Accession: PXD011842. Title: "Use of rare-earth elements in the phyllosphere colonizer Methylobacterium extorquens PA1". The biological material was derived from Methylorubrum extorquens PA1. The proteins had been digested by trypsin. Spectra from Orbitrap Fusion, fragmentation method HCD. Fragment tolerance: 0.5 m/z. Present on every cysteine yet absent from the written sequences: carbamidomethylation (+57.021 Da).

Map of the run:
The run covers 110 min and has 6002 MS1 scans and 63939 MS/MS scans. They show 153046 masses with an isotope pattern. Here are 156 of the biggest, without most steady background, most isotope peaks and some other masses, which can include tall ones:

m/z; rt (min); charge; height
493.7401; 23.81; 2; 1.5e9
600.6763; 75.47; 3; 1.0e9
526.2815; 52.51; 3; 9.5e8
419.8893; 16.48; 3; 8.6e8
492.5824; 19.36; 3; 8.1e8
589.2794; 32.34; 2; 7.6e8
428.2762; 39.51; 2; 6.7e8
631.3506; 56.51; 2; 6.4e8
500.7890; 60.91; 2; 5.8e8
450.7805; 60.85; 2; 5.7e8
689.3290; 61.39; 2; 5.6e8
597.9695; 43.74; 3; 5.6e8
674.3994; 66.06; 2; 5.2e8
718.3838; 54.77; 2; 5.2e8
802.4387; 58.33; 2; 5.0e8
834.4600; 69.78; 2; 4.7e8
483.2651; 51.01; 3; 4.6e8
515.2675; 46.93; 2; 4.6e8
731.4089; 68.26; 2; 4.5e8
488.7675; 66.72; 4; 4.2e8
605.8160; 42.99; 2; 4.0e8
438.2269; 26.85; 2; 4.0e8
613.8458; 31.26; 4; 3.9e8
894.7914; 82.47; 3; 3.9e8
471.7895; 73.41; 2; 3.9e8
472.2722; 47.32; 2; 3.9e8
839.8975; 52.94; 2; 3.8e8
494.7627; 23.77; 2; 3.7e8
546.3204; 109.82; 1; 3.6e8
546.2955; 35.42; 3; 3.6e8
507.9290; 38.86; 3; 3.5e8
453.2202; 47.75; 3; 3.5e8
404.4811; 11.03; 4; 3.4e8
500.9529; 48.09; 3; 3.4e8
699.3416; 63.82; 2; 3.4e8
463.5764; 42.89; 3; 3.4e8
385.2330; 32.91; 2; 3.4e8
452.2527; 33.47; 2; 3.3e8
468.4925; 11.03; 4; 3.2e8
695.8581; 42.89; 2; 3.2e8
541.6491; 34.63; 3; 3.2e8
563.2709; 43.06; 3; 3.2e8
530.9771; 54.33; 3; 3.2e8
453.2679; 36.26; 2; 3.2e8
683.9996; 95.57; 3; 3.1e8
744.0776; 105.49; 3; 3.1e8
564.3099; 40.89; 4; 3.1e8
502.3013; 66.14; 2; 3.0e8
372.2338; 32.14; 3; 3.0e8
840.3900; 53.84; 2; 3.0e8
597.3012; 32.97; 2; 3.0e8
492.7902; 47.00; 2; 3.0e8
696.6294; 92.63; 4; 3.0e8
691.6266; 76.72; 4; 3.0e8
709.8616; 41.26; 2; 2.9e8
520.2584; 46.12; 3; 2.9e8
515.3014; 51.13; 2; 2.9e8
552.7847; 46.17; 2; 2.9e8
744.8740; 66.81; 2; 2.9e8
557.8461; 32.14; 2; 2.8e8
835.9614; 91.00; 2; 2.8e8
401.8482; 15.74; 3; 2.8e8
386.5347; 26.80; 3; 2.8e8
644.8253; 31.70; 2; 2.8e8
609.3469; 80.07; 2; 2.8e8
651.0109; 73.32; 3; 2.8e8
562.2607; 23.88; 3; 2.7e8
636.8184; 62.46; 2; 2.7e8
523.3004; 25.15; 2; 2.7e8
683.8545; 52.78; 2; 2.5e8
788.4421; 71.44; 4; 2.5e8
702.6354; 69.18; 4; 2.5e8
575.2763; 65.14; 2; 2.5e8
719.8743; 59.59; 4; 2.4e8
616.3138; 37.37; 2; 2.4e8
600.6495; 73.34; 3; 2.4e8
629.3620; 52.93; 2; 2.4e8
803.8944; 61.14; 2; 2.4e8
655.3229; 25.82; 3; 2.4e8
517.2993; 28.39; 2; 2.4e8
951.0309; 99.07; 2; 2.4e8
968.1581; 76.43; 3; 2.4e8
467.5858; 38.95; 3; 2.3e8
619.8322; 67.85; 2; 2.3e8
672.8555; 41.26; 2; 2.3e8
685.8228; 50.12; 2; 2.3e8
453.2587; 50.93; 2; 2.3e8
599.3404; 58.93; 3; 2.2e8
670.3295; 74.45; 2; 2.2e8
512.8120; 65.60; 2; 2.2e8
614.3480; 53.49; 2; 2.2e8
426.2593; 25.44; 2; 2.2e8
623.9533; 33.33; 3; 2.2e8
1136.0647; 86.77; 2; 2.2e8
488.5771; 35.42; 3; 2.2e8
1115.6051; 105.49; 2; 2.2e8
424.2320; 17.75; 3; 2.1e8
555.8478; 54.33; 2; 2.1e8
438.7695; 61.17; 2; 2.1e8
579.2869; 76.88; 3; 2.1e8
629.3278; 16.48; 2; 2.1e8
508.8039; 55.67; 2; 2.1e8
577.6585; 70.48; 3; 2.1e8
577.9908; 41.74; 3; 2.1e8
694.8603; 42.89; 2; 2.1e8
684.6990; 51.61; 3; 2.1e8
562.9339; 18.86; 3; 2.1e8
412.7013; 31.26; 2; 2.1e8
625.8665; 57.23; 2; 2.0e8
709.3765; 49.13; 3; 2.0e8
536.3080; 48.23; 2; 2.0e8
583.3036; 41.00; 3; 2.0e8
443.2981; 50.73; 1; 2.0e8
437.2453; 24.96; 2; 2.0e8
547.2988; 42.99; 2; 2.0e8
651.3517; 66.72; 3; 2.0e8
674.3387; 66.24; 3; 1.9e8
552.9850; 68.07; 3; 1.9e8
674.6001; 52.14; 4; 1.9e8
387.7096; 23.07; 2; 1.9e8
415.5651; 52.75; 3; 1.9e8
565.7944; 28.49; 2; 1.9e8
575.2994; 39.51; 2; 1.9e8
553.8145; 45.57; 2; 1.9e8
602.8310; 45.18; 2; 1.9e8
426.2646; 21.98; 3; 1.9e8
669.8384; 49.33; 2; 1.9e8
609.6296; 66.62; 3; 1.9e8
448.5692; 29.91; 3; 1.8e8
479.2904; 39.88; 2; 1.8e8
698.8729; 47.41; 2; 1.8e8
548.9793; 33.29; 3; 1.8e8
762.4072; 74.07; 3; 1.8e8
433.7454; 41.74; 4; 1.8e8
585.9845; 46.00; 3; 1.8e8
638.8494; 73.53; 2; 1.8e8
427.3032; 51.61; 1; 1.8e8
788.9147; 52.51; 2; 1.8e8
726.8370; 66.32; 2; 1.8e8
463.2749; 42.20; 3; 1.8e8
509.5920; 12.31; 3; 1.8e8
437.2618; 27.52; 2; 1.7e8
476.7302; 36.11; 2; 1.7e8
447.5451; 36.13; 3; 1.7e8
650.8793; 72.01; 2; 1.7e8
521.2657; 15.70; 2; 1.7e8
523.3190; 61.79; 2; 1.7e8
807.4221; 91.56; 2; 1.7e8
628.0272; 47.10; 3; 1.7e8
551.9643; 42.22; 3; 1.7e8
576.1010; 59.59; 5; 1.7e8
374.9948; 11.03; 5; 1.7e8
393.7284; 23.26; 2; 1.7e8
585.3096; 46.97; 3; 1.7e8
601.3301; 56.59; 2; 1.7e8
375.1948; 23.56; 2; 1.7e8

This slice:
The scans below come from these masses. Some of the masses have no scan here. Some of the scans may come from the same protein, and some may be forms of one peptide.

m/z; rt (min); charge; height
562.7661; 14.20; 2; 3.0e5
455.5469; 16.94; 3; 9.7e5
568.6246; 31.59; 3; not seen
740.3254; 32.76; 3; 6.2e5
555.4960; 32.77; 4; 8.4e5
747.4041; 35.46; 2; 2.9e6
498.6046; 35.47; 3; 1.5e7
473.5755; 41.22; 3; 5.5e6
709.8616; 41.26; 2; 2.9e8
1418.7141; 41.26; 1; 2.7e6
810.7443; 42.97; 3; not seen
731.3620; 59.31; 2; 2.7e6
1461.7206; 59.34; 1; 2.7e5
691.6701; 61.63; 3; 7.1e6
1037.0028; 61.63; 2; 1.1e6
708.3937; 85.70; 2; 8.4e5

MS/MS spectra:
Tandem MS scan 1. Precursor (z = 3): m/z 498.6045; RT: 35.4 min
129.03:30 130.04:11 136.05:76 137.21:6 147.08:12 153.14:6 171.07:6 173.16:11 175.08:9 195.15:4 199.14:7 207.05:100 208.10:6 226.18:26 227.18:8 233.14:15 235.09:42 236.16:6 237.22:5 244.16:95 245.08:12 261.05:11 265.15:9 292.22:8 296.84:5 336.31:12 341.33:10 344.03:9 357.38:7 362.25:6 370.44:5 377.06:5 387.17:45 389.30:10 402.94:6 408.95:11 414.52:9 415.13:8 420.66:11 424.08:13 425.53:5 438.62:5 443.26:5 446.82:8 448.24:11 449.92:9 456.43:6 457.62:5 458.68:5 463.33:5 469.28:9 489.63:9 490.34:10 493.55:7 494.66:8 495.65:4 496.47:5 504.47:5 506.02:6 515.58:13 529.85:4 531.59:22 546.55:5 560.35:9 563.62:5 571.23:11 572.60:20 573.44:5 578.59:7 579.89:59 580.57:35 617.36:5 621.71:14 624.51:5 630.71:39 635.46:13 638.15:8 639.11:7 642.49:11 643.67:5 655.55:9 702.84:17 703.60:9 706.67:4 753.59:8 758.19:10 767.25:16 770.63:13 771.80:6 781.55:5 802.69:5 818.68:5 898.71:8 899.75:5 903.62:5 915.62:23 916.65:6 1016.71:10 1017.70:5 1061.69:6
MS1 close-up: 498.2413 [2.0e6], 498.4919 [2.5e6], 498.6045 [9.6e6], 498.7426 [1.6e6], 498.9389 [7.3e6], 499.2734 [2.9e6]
Peak identities: 147.08 [y1 +K], 244.16 [y2 +P], 357.38 [y3 +I], 456.43 [y4 +V], 642.49 [y6 +GE], 449.92 [y8 2+ +KQ], 1061.69 [y9 +Y], 531.59 [y9 2+], 579.89 [y10 2+ +P], 387.17 [y10 3+], 630.71 [y11 2+ +T], 235.09 [b2 +AY], 226.18 [y2-H2O], 560.35 [b10-H2O 2+], 207.05 [a2], 136.05 [imm. Y], 643.67 [y6 isotope]
Peptide: AYTPYKQGEVIPK
Probability correct: 0.99
Source protein: Cytochrome c-L (mxaG, A0A2N9AKP1, Methylorubrum extorquens)

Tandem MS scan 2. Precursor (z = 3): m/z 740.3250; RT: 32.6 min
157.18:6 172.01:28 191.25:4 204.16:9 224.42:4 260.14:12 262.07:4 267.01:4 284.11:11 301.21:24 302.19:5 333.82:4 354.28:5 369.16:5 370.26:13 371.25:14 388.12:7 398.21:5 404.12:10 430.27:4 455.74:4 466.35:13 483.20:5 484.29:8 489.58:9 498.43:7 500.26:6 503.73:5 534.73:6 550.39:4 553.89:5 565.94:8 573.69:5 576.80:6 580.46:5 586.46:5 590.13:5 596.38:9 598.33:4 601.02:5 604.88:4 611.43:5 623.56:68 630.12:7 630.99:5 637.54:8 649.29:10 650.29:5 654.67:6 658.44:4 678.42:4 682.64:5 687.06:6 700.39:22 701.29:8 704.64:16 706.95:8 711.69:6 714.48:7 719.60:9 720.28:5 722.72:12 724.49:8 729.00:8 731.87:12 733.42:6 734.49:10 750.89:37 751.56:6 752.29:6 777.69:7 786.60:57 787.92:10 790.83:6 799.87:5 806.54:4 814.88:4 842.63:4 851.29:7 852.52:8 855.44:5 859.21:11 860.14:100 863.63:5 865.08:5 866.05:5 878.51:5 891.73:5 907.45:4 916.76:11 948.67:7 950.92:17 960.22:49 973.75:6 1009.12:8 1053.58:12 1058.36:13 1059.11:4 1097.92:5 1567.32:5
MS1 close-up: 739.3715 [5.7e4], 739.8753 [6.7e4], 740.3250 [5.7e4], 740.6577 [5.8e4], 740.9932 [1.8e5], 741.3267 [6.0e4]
Peak identities: 204.16 [y2 +GK], 404.12 [y4 +AE], 576.80 [y11 2+], 700.39 [y13 2+ +SC], 750.89 [y14 2+ +T], 786.60 [y15 2+ +A], 860.14 [y16 2+ +F], 916.76 [y17 2+ +L], 960.22 [y18 2+ +S], 172.01 [b2 +NG], 301.21 [b3 +E], 388.12 [b4 +S], 500.26 [y5-NH3], 950.92 [y18-H2O 2+], 284.11 [b3-NH3], 483.20 [b5-H2O], 734.49 [parent-H2O 3+]
Peptide: NGESLFATSCSGCHGHLAEGK
Probability correct: 0.99
Source protein: Cytochrome c-L (mxaG, A0A2N9AKP1, Methylorubrum extorquens)

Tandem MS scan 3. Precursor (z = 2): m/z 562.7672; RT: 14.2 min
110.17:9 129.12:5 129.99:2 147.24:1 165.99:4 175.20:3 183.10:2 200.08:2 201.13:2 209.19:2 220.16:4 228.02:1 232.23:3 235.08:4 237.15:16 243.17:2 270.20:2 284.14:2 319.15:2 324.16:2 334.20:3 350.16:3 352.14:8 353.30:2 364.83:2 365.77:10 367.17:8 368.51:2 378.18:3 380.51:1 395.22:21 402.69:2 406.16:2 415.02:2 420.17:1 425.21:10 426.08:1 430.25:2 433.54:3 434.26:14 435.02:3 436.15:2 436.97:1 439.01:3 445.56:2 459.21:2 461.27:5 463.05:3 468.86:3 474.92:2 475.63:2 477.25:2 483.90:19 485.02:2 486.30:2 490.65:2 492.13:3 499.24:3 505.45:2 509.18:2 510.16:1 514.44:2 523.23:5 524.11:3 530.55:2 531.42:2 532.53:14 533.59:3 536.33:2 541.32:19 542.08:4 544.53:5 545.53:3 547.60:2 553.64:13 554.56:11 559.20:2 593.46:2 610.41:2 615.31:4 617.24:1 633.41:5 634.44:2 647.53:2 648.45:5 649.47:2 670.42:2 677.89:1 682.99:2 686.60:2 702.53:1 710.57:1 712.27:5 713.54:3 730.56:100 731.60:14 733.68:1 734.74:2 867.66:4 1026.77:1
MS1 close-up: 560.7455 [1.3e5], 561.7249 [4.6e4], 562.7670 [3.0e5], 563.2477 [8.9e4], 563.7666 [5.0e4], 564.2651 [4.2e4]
Peak identities: none
Peptide: unassigned

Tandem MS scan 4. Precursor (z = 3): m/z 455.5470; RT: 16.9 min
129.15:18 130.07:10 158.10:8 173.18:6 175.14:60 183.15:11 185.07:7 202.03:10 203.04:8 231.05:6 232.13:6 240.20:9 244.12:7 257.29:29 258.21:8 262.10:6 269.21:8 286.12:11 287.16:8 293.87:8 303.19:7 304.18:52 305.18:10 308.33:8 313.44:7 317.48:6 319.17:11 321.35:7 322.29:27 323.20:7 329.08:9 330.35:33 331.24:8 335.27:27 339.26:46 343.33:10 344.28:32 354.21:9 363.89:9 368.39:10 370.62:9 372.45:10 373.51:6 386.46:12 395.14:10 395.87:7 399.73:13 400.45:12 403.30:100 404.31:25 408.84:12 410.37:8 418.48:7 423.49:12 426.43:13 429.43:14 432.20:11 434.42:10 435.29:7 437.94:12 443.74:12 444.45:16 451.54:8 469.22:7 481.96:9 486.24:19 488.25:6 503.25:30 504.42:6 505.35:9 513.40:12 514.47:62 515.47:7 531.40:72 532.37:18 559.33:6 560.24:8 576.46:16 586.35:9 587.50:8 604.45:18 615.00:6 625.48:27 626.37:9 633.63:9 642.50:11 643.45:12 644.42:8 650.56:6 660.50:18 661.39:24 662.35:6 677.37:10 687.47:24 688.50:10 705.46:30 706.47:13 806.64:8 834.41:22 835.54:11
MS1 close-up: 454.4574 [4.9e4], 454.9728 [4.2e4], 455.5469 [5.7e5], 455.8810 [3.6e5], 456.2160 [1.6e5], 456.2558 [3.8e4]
Peak identities: none
Peptide: no confident match

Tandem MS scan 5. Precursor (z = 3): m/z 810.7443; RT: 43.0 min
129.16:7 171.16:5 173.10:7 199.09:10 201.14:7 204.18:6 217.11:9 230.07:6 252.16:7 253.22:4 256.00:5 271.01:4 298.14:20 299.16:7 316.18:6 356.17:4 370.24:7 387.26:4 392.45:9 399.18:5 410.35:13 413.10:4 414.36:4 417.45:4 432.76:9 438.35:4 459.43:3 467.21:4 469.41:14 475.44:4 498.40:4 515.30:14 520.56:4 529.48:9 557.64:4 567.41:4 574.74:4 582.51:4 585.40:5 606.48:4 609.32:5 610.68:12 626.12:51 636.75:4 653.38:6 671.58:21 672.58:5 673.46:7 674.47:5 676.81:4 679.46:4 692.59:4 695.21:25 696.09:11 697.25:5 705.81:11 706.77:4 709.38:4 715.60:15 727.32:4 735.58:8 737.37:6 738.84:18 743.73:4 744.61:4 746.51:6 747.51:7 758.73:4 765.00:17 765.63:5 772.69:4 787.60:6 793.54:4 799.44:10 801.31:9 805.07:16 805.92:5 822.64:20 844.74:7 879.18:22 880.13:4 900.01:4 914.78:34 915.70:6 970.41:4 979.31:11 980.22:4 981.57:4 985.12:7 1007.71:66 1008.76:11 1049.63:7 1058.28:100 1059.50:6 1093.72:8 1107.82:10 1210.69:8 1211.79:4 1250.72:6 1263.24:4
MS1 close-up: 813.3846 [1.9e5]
Peak identities: 414.36 [y4], 515.30 [y5 +T], 715.60 [y14 2+], 765.00 [y15 2+ +V], 822.64 [y16 2+ +D], 879.18 [y17 2+ +L], 914.78 [y18 2+ +A], 979.31 [y19 2+ +E], 1007.71 [y20 2+ +G], 1058.28 [y21 2+ +T], 1107.82 [y22 2+ +V], 738.84 [y22 3+], 217.11 [b2 +N[Deamidated]T], 316.18 [b3 +V], 199.09 [b2-H2O], 298.14 [b3-H2O], 399.18 [b4-H2O], 705.81 [y21 3+ or b21 3+], 805.07 [parent-H2O 3+]
Peptide: N[Deamidated]TVTGEALDVSQGKEGGRDTPAVK
Probability correct: 0.98
Source protein: Cytochrome c-L (mxaG, A0A2N9AKP1, Methylorubrum extorquens)

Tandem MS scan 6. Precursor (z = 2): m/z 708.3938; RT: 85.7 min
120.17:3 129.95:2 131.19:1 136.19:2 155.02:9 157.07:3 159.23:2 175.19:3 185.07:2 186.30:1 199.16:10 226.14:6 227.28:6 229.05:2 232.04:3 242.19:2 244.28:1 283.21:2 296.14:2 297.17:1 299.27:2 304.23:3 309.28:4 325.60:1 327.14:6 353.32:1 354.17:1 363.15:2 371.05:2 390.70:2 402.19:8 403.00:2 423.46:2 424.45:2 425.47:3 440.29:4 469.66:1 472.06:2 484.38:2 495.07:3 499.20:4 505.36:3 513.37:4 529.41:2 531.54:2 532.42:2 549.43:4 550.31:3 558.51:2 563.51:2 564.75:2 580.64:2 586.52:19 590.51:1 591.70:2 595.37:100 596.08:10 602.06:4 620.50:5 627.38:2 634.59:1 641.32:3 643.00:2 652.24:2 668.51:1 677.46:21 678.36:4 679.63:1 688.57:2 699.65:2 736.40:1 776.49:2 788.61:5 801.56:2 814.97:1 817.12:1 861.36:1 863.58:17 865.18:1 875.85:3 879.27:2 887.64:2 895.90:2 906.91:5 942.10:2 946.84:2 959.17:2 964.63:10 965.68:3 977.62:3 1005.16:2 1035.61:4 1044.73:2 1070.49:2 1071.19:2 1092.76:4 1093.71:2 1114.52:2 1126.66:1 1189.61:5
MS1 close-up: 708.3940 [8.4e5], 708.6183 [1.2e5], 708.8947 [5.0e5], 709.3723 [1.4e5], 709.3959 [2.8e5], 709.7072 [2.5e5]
Peak identities: 175.19 [y1 +R], 402.19 [y4 +GIG], 549.43 [y5 +F], 620.50 [y6 +A], 677.46 [y7 +G], 863.58 [y8 +W], 964.63 [y9 +T], 1035.61 [y10 +A], 1092.76 [y11 +G], 1189.61 [y12 +P], 595.37 [y12 2+], 227.28 [b2 +LL], 586.52 [y12-H2O 2+], 199.16 [a2], 424.45 [a5], 120.17 [imm. F], 403.00 [y4 isotope], 678.36 [y7 isotope], 965.68 [y9 isotope], 1093.71 [y11 isotope]
Peptide: LLPGATWGAFGIGR
Probability correct: 0.99
Source protein: 3-keto-5-aminohexanoate cleavage protein (KEC54_26800, A0AAX3WEE4, Methylorubrum extorquens)

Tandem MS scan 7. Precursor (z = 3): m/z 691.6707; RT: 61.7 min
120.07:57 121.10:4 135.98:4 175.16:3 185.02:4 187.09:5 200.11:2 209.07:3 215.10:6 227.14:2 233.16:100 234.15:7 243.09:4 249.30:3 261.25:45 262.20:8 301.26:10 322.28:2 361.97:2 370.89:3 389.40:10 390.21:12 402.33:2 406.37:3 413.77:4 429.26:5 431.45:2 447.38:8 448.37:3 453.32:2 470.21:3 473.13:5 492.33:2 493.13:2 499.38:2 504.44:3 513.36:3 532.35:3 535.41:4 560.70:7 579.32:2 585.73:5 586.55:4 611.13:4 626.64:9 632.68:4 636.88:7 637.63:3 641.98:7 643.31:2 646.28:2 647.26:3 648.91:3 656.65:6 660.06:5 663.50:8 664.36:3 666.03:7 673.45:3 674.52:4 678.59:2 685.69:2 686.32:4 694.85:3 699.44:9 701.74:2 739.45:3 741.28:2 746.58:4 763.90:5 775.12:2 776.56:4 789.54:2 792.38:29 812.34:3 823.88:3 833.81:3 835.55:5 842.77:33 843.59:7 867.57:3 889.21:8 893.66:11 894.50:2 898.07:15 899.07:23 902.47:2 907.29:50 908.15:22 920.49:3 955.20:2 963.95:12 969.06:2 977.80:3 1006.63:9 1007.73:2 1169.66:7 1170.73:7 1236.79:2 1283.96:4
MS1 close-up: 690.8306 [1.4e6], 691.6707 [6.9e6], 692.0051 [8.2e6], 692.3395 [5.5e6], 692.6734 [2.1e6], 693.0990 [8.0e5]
Peak identities: 175.16 [y1 +R], 535.41 [y4 +SCL], 663.50 [y5 +K], 1006.63 [y8 +IDD], 1169.66 [y9 +Y], 641.98 [y10 2+ +L], 792.38 [y13 2+ +GEN], 842.77 [y14 2+ +T], 907.29 [y15 2+ +E], 963.95 [y16 2+ +L], 261.25 [b2 +FL], 898.07 [y15-H2O 2+], 233.16 [a2], 893.66 [b15 2+ or y7], 120.07 [imm. F], 664.36 [y5 isotope], 1007.73 [y8 isotope]
Peptide: FLETGENLYIDDKSCLR
Probability correct: 0.99
Source protein: Cytochrome c-L (mxaG, A0A2N9AKP1, Methylorubrum extorquens)

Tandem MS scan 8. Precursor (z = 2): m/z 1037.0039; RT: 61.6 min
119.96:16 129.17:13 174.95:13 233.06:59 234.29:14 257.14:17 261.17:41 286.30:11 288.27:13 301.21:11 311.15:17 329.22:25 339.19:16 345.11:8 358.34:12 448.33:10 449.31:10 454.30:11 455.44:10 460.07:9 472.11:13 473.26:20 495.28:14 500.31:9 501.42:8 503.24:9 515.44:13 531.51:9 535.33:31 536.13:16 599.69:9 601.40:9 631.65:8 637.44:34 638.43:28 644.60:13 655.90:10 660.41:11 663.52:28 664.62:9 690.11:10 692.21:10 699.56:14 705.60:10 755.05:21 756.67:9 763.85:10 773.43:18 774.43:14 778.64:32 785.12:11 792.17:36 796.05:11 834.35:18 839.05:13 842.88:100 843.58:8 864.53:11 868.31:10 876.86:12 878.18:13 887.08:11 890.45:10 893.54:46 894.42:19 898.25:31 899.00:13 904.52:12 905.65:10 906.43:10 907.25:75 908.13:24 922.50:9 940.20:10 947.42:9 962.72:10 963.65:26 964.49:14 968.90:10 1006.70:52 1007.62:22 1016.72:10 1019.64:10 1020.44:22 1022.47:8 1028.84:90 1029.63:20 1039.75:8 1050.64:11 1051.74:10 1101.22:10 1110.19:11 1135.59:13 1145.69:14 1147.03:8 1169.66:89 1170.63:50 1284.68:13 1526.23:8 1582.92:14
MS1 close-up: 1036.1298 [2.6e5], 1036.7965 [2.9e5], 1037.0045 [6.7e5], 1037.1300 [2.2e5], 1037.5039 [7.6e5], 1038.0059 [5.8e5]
The same neutral mass as scan 7, at another charge and at about the same time. Recurring here: that scan's y4, y5, y8, y9, y13 2+, y14 2+, y15 2+ and y16 2+.
Peak identities: 288.27 [y2 +LR], 448.33 [y3 +C], 535.33 [y4 +S], 663.52 [y5 +K], 778.64 [y6 +D], 893.54 [y7 +D], 1006.70 [y8 +I], 1169.66 [y9 +Y], 1582.92 [y13], 792.17 [y13 2+], 842.88 [y14 2+ +T], 907.25 [y15 2+ +E], 963.65 [y16 2+ +L], 261.17 [b2 +FL], 904.52 [b8], 898.25 [y15-H2O 2+], 473.26 [b4-H2O], 773.43 [b7-H2O], 1050.64 [b9-NH3], 233.06 [a2], 664.62 [y5 isotope], 894.42 [y7 isotope], 1007.62 [y8 isotope], 1170.63 [y9 isotope]
Peptide: FLETGENLYIDDKSCLR
Probability correct: 0.99
Source protein: Cytochrome c-L (mxaG, A0A2N9AKP1, Methylorubrum extorquens)

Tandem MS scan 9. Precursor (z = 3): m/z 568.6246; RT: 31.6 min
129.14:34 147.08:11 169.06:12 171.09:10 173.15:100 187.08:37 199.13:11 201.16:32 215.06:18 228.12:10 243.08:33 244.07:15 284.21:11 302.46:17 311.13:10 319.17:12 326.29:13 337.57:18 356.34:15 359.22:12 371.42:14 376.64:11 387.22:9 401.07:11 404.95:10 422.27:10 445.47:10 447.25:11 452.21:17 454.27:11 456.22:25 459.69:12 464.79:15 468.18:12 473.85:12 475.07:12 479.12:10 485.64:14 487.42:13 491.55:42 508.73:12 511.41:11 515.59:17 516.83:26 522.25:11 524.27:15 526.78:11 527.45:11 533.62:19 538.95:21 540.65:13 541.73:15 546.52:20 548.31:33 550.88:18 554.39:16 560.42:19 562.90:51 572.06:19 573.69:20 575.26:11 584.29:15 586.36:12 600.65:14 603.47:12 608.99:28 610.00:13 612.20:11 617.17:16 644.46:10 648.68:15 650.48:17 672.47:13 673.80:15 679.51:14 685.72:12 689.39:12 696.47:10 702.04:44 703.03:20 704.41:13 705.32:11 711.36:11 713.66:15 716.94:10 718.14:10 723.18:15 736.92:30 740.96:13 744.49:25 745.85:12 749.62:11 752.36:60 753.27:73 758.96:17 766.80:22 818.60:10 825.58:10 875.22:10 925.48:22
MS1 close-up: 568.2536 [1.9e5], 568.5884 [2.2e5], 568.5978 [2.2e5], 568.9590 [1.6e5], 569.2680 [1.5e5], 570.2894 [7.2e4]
Peak identities: 603.47 [y6], 516.83 [y10 2+], 608.99 [y12 2+ +AL], 702.04 [y14 2+ +GE], 752.36 [y15 2+ +T], 201.16 [b2 +TV], 359.22 [b4 +TG], 672.47 [b7 +EAL], 487.42 [b10 2+ +DVS], 736.92 [b15 2+], 173.15 [a2], 562.90 [parent-H2O 3+]
Peptide: TVTGEALDVSQGKEGGR
Probability correct: 0.99
Source protein: Cytochrome c-L (mxaG, A0A2N9AKP1, Methylorubrum extorquens)

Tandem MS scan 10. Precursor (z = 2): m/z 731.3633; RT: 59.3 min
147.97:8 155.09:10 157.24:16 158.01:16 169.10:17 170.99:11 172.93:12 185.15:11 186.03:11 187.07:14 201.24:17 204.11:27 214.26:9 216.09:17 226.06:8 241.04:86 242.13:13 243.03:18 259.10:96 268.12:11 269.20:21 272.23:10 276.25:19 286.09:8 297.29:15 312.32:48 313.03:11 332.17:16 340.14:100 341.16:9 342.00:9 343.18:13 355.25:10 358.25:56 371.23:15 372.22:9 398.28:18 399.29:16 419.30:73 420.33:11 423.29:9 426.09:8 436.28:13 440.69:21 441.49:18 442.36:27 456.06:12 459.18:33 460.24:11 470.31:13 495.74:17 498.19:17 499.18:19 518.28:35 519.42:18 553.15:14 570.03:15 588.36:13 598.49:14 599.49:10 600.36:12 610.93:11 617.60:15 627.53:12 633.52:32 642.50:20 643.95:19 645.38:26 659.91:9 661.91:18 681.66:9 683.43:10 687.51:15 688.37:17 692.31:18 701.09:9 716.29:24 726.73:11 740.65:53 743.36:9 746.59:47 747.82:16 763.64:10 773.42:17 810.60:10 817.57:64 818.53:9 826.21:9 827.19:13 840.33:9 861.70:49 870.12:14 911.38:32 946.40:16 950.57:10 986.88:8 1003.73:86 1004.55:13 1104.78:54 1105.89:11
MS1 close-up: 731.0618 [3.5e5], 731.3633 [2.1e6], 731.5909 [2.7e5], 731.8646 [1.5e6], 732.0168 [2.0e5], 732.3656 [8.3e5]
Peak identities: 204.11 [y2 +GK], 332.17 [y3 +Q], 419.30 [y4 +S], 518.28 [y5 +V], 633.52 [y6 +D], 746.59 [y7 +L], 817.57 [y8 +A], 946.40 [y9 +E], 1003.73 [y10 +G], 1104.78 [y11 +T], 259.10 [b2 +[Carbamyl]-NT], 358.25 [b3 +V], 459.18 [b4 +T], 645.38 [b6 +GE], 716.29 [b7 +A], 241.04 [b2-H2O], 340.14 [b3-H2O], 442.36 [b4-NH3], 498.19 [b5-H2O], 499.18 [b5-NH3], 420.33 [y4 isotope], 460.24 [b4 isotope], 818.53 [y8 isotope], 1004.55 [y10 isotope], 1105.89 [y11 isotope]
Peptide: [Carbamyl]-NTVTGEALDVSQGK
Probability correct: 0.90
Source protein: Cytochrome c-L (mxaG, A0A2N9AKP1, Methylorubrum extorquens)

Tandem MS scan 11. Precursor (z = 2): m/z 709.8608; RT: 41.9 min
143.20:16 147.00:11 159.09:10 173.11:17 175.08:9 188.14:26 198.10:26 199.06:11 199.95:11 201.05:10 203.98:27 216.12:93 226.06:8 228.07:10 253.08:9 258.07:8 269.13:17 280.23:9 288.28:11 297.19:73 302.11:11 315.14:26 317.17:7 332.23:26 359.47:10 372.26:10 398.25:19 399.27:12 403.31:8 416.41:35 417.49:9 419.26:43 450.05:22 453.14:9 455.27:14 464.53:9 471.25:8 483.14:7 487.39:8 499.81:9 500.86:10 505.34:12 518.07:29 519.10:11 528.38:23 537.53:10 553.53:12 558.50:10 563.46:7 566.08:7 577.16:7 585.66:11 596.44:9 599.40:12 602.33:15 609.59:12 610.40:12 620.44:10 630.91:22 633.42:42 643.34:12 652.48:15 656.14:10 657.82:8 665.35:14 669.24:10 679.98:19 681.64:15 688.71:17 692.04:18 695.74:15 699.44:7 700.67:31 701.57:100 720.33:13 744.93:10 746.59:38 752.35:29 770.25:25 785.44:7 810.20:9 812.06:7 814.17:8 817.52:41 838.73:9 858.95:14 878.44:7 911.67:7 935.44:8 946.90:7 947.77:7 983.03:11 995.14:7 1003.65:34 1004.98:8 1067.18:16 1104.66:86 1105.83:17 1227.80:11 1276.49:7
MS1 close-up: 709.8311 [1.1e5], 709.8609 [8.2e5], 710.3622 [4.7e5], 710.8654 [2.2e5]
Relative to scan 10, this peptide measures about 43.00 Da lighter. Recurring here: that scan's y3, y4, y6, y7, y8, y10 and y11. Moved by the same mass: scan 10's b2 to 216.12, b3 to 315.14, b4 to 416.41, b6 to 602.33.
Peak identities: 147.00 [y1 +K], 332.23 [y3 +QG], 419.26 [y4 +S], 633.42 [y6 +DV], 746.59 [y7 +L], 817.52 [y8 +A], 1003.65 [y10 +GE], 1104.66 [y11 +T], 216.12 [b2 +NT], 315.14 [b3 +V], 416.41 [b4 +T], 602.33 [b6 +GE], 198.10 [b2-H2O], 297.19 [b3-H2O], 398.25 [b4-H2O], 455.27 [b5-H2O], 188.14 [a2], 700.67 [parent-H2O 2+], 417.49 [b4 isotope], 1105.83 [y11 isotope]
Peptide: NTVTGEALDVSQGK
Probability correct: 0.99
Source protein: Cytochrome c-L (mxaG, A0A2N9AKP1, Methylorubrum extorquens)

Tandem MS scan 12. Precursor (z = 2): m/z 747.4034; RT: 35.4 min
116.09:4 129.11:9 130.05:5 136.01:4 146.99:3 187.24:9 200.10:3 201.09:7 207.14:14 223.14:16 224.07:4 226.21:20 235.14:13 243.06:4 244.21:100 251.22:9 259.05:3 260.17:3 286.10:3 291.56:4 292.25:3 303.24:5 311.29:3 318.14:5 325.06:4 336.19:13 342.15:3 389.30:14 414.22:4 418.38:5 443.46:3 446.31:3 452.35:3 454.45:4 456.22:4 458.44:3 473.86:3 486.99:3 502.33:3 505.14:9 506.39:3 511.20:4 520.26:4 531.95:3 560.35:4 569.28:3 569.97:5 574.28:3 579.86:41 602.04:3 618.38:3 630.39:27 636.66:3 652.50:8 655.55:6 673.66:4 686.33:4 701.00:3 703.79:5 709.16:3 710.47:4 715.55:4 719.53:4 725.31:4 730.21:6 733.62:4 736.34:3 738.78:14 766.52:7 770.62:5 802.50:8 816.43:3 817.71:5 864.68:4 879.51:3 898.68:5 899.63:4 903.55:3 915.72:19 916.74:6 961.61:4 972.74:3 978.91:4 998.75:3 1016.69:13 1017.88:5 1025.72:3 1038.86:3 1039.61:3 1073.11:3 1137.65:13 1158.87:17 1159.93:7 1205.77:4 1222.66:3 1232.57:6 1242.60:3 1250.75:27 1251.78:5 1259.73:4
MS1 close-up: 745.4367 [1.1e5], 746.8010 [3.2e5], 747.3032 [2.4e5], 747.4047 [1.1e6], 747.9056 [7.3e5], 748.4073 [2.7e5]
The same neutral mass as scan 1, at another charge and at about the same time. Shared peaks include scan 1's b2, y2, y10 2+ and y11 2+.
Peak identities: 244.21 [y2 +PK], 898.68 [y8], 1158.87 [y10 +PY], 579.86 [y10 2+], 1259.73 [y11 +T], 630.39 [y11 2+], 235.14 [b2 +AY], 336.19 [b3 +T], 1137.65 [b10], 1250.75 [b11 +I], 129.11 [y1-H2O], 226.21 [y2-H2O], 318.14 [b3-H2O], 207.14 [a2], 1222.66 [a11], 738.78 [parent-H2O 2+], 1159.93 [y10 isotope], 1251.78 [b11 isotope]
Peptide: AYTPYKQGEVIPK
Probability correct: 0.99
Source protein: Cytochrome c-L (mxaG, A0A2N9AKP1, Methylorubrum extorquens)

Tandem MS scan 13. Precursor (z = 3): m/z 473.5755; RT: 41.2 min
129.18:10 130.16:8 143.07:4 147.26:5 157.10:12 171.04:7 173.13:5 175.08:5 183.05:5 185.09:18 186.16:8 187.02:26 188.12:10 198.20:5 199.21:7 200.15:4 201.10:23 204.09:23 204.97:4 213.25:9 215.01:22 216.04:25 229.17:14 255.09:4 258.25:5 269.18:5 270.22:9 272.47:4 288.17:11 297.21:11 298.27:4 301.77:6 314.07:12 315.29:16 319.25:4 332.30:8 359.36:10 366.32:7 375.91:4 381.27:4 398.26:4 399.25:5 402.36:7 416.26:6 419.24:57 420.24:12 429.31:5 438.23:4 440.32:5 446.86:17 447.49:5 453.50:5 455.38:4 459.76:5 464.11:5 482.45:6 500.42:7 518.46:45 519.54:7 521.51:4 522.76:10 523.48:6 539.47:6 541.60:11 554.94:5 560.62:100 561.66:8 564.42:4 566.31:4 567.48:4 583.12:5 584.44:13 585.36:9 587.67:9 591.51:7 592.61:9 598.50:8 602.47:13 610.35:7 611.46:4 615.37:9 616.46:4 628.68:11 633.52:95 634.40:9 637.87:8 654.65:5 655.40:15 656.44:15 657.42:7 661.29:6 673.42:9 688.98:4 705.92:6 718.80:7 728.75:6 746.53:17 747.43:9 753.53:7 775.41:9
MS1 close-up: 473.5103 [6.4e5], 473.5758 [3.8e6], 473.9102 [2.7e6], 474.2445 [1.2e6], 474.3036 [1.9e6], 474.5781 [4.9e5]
Same neutral mass as scan 11, in a different charge state. The peaks in common include that scan's b2, b3, b4, y1, y3, y4, y6 and y7.
Peak identities: 147.26 [y1 +K], 204.09 [y2 +G], 332.30 [y3 +Q], 419.24 [y4 +S], 518.46 [y5 +V], 633.52 [y6 +D], 746.53 [y7 +L], 216.04 [b2 +NT], 315.29 [b3 +V], 416.26 [b4 +T], 673.42 [b7 +GEA], 129.18 [y1-H2O], 615.37 [y6-H2O], 297.21 [b3-H2O], 584.44 [b6-H2O], 602.47 [b6 or y12 2+], 420.24 [y4 isotope], 519.54 [y5 isotope], 634.40 [y6 isotope], 747.43 [y7 isotope]
Peptide: NTVTGEALDVSQGK
Probability correct: 0.99
Source protein: Cytochrome c-L (mxaG, A0A2N9AKP1, Methylorubrum extorquens)

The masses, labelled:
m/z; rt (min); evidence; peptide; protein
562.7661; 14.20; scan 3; unlabelled; -
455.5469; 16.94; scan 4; unlabelled; -
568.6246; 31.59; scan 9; TVTGEALDVSQGKEGGR; mxaG
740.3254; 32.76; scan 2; NGESLFATSCSGCHGHLAEGK; mxaG
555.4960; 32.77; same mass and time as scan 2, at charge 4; NGESLFATSCSGCHGHLAEGK; mxaG
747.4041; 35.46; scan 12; AYTPYKQGEVIPK; mxaG
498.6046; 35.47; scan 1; AYTPYKQGEVIPK; mxaG
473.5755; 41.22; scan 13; NTVTGEALDVSQGK; mxaG
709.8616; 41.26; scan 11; NTVTGEALDVSQGK; mxaG
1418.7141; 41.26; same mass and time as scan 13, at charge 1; NTVTGEALDVSQGK; mxaG
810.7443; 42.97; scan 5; N[Deamidated]TVTGEALDVSQGKEGGRDTPAVK; mxaG
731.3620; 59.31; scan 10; [Carbamyl]-NTVTGEALDVSQGK; mxaG
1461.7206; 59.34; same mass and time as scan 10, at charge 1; [Carbamyl]-NTVTGEALDVSQGK; mxaG
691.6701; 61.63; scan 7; FLETGENLYIDDKSCLR; mxaG
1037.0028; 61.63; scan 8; FLETGENLYIDDKSCLR; mxaG
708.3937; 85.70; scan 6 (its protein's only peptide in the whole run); LLPGATWGAFGIGR; 3-keto-5-aminohexanoate cleavage protein (A0AAX3WEE4) (rests on one peptide)

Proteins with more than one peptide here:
- Scans 1, 2, 5, 7, 8, 9, 10, 11, 12 and 13: 6 peptides of Cytochrome c-L (mxaG, A0A2N9AKP1, Methylorubrum extorquens). These scans cover residues 47-70, 72-109 and 182-194 of its 205 residues.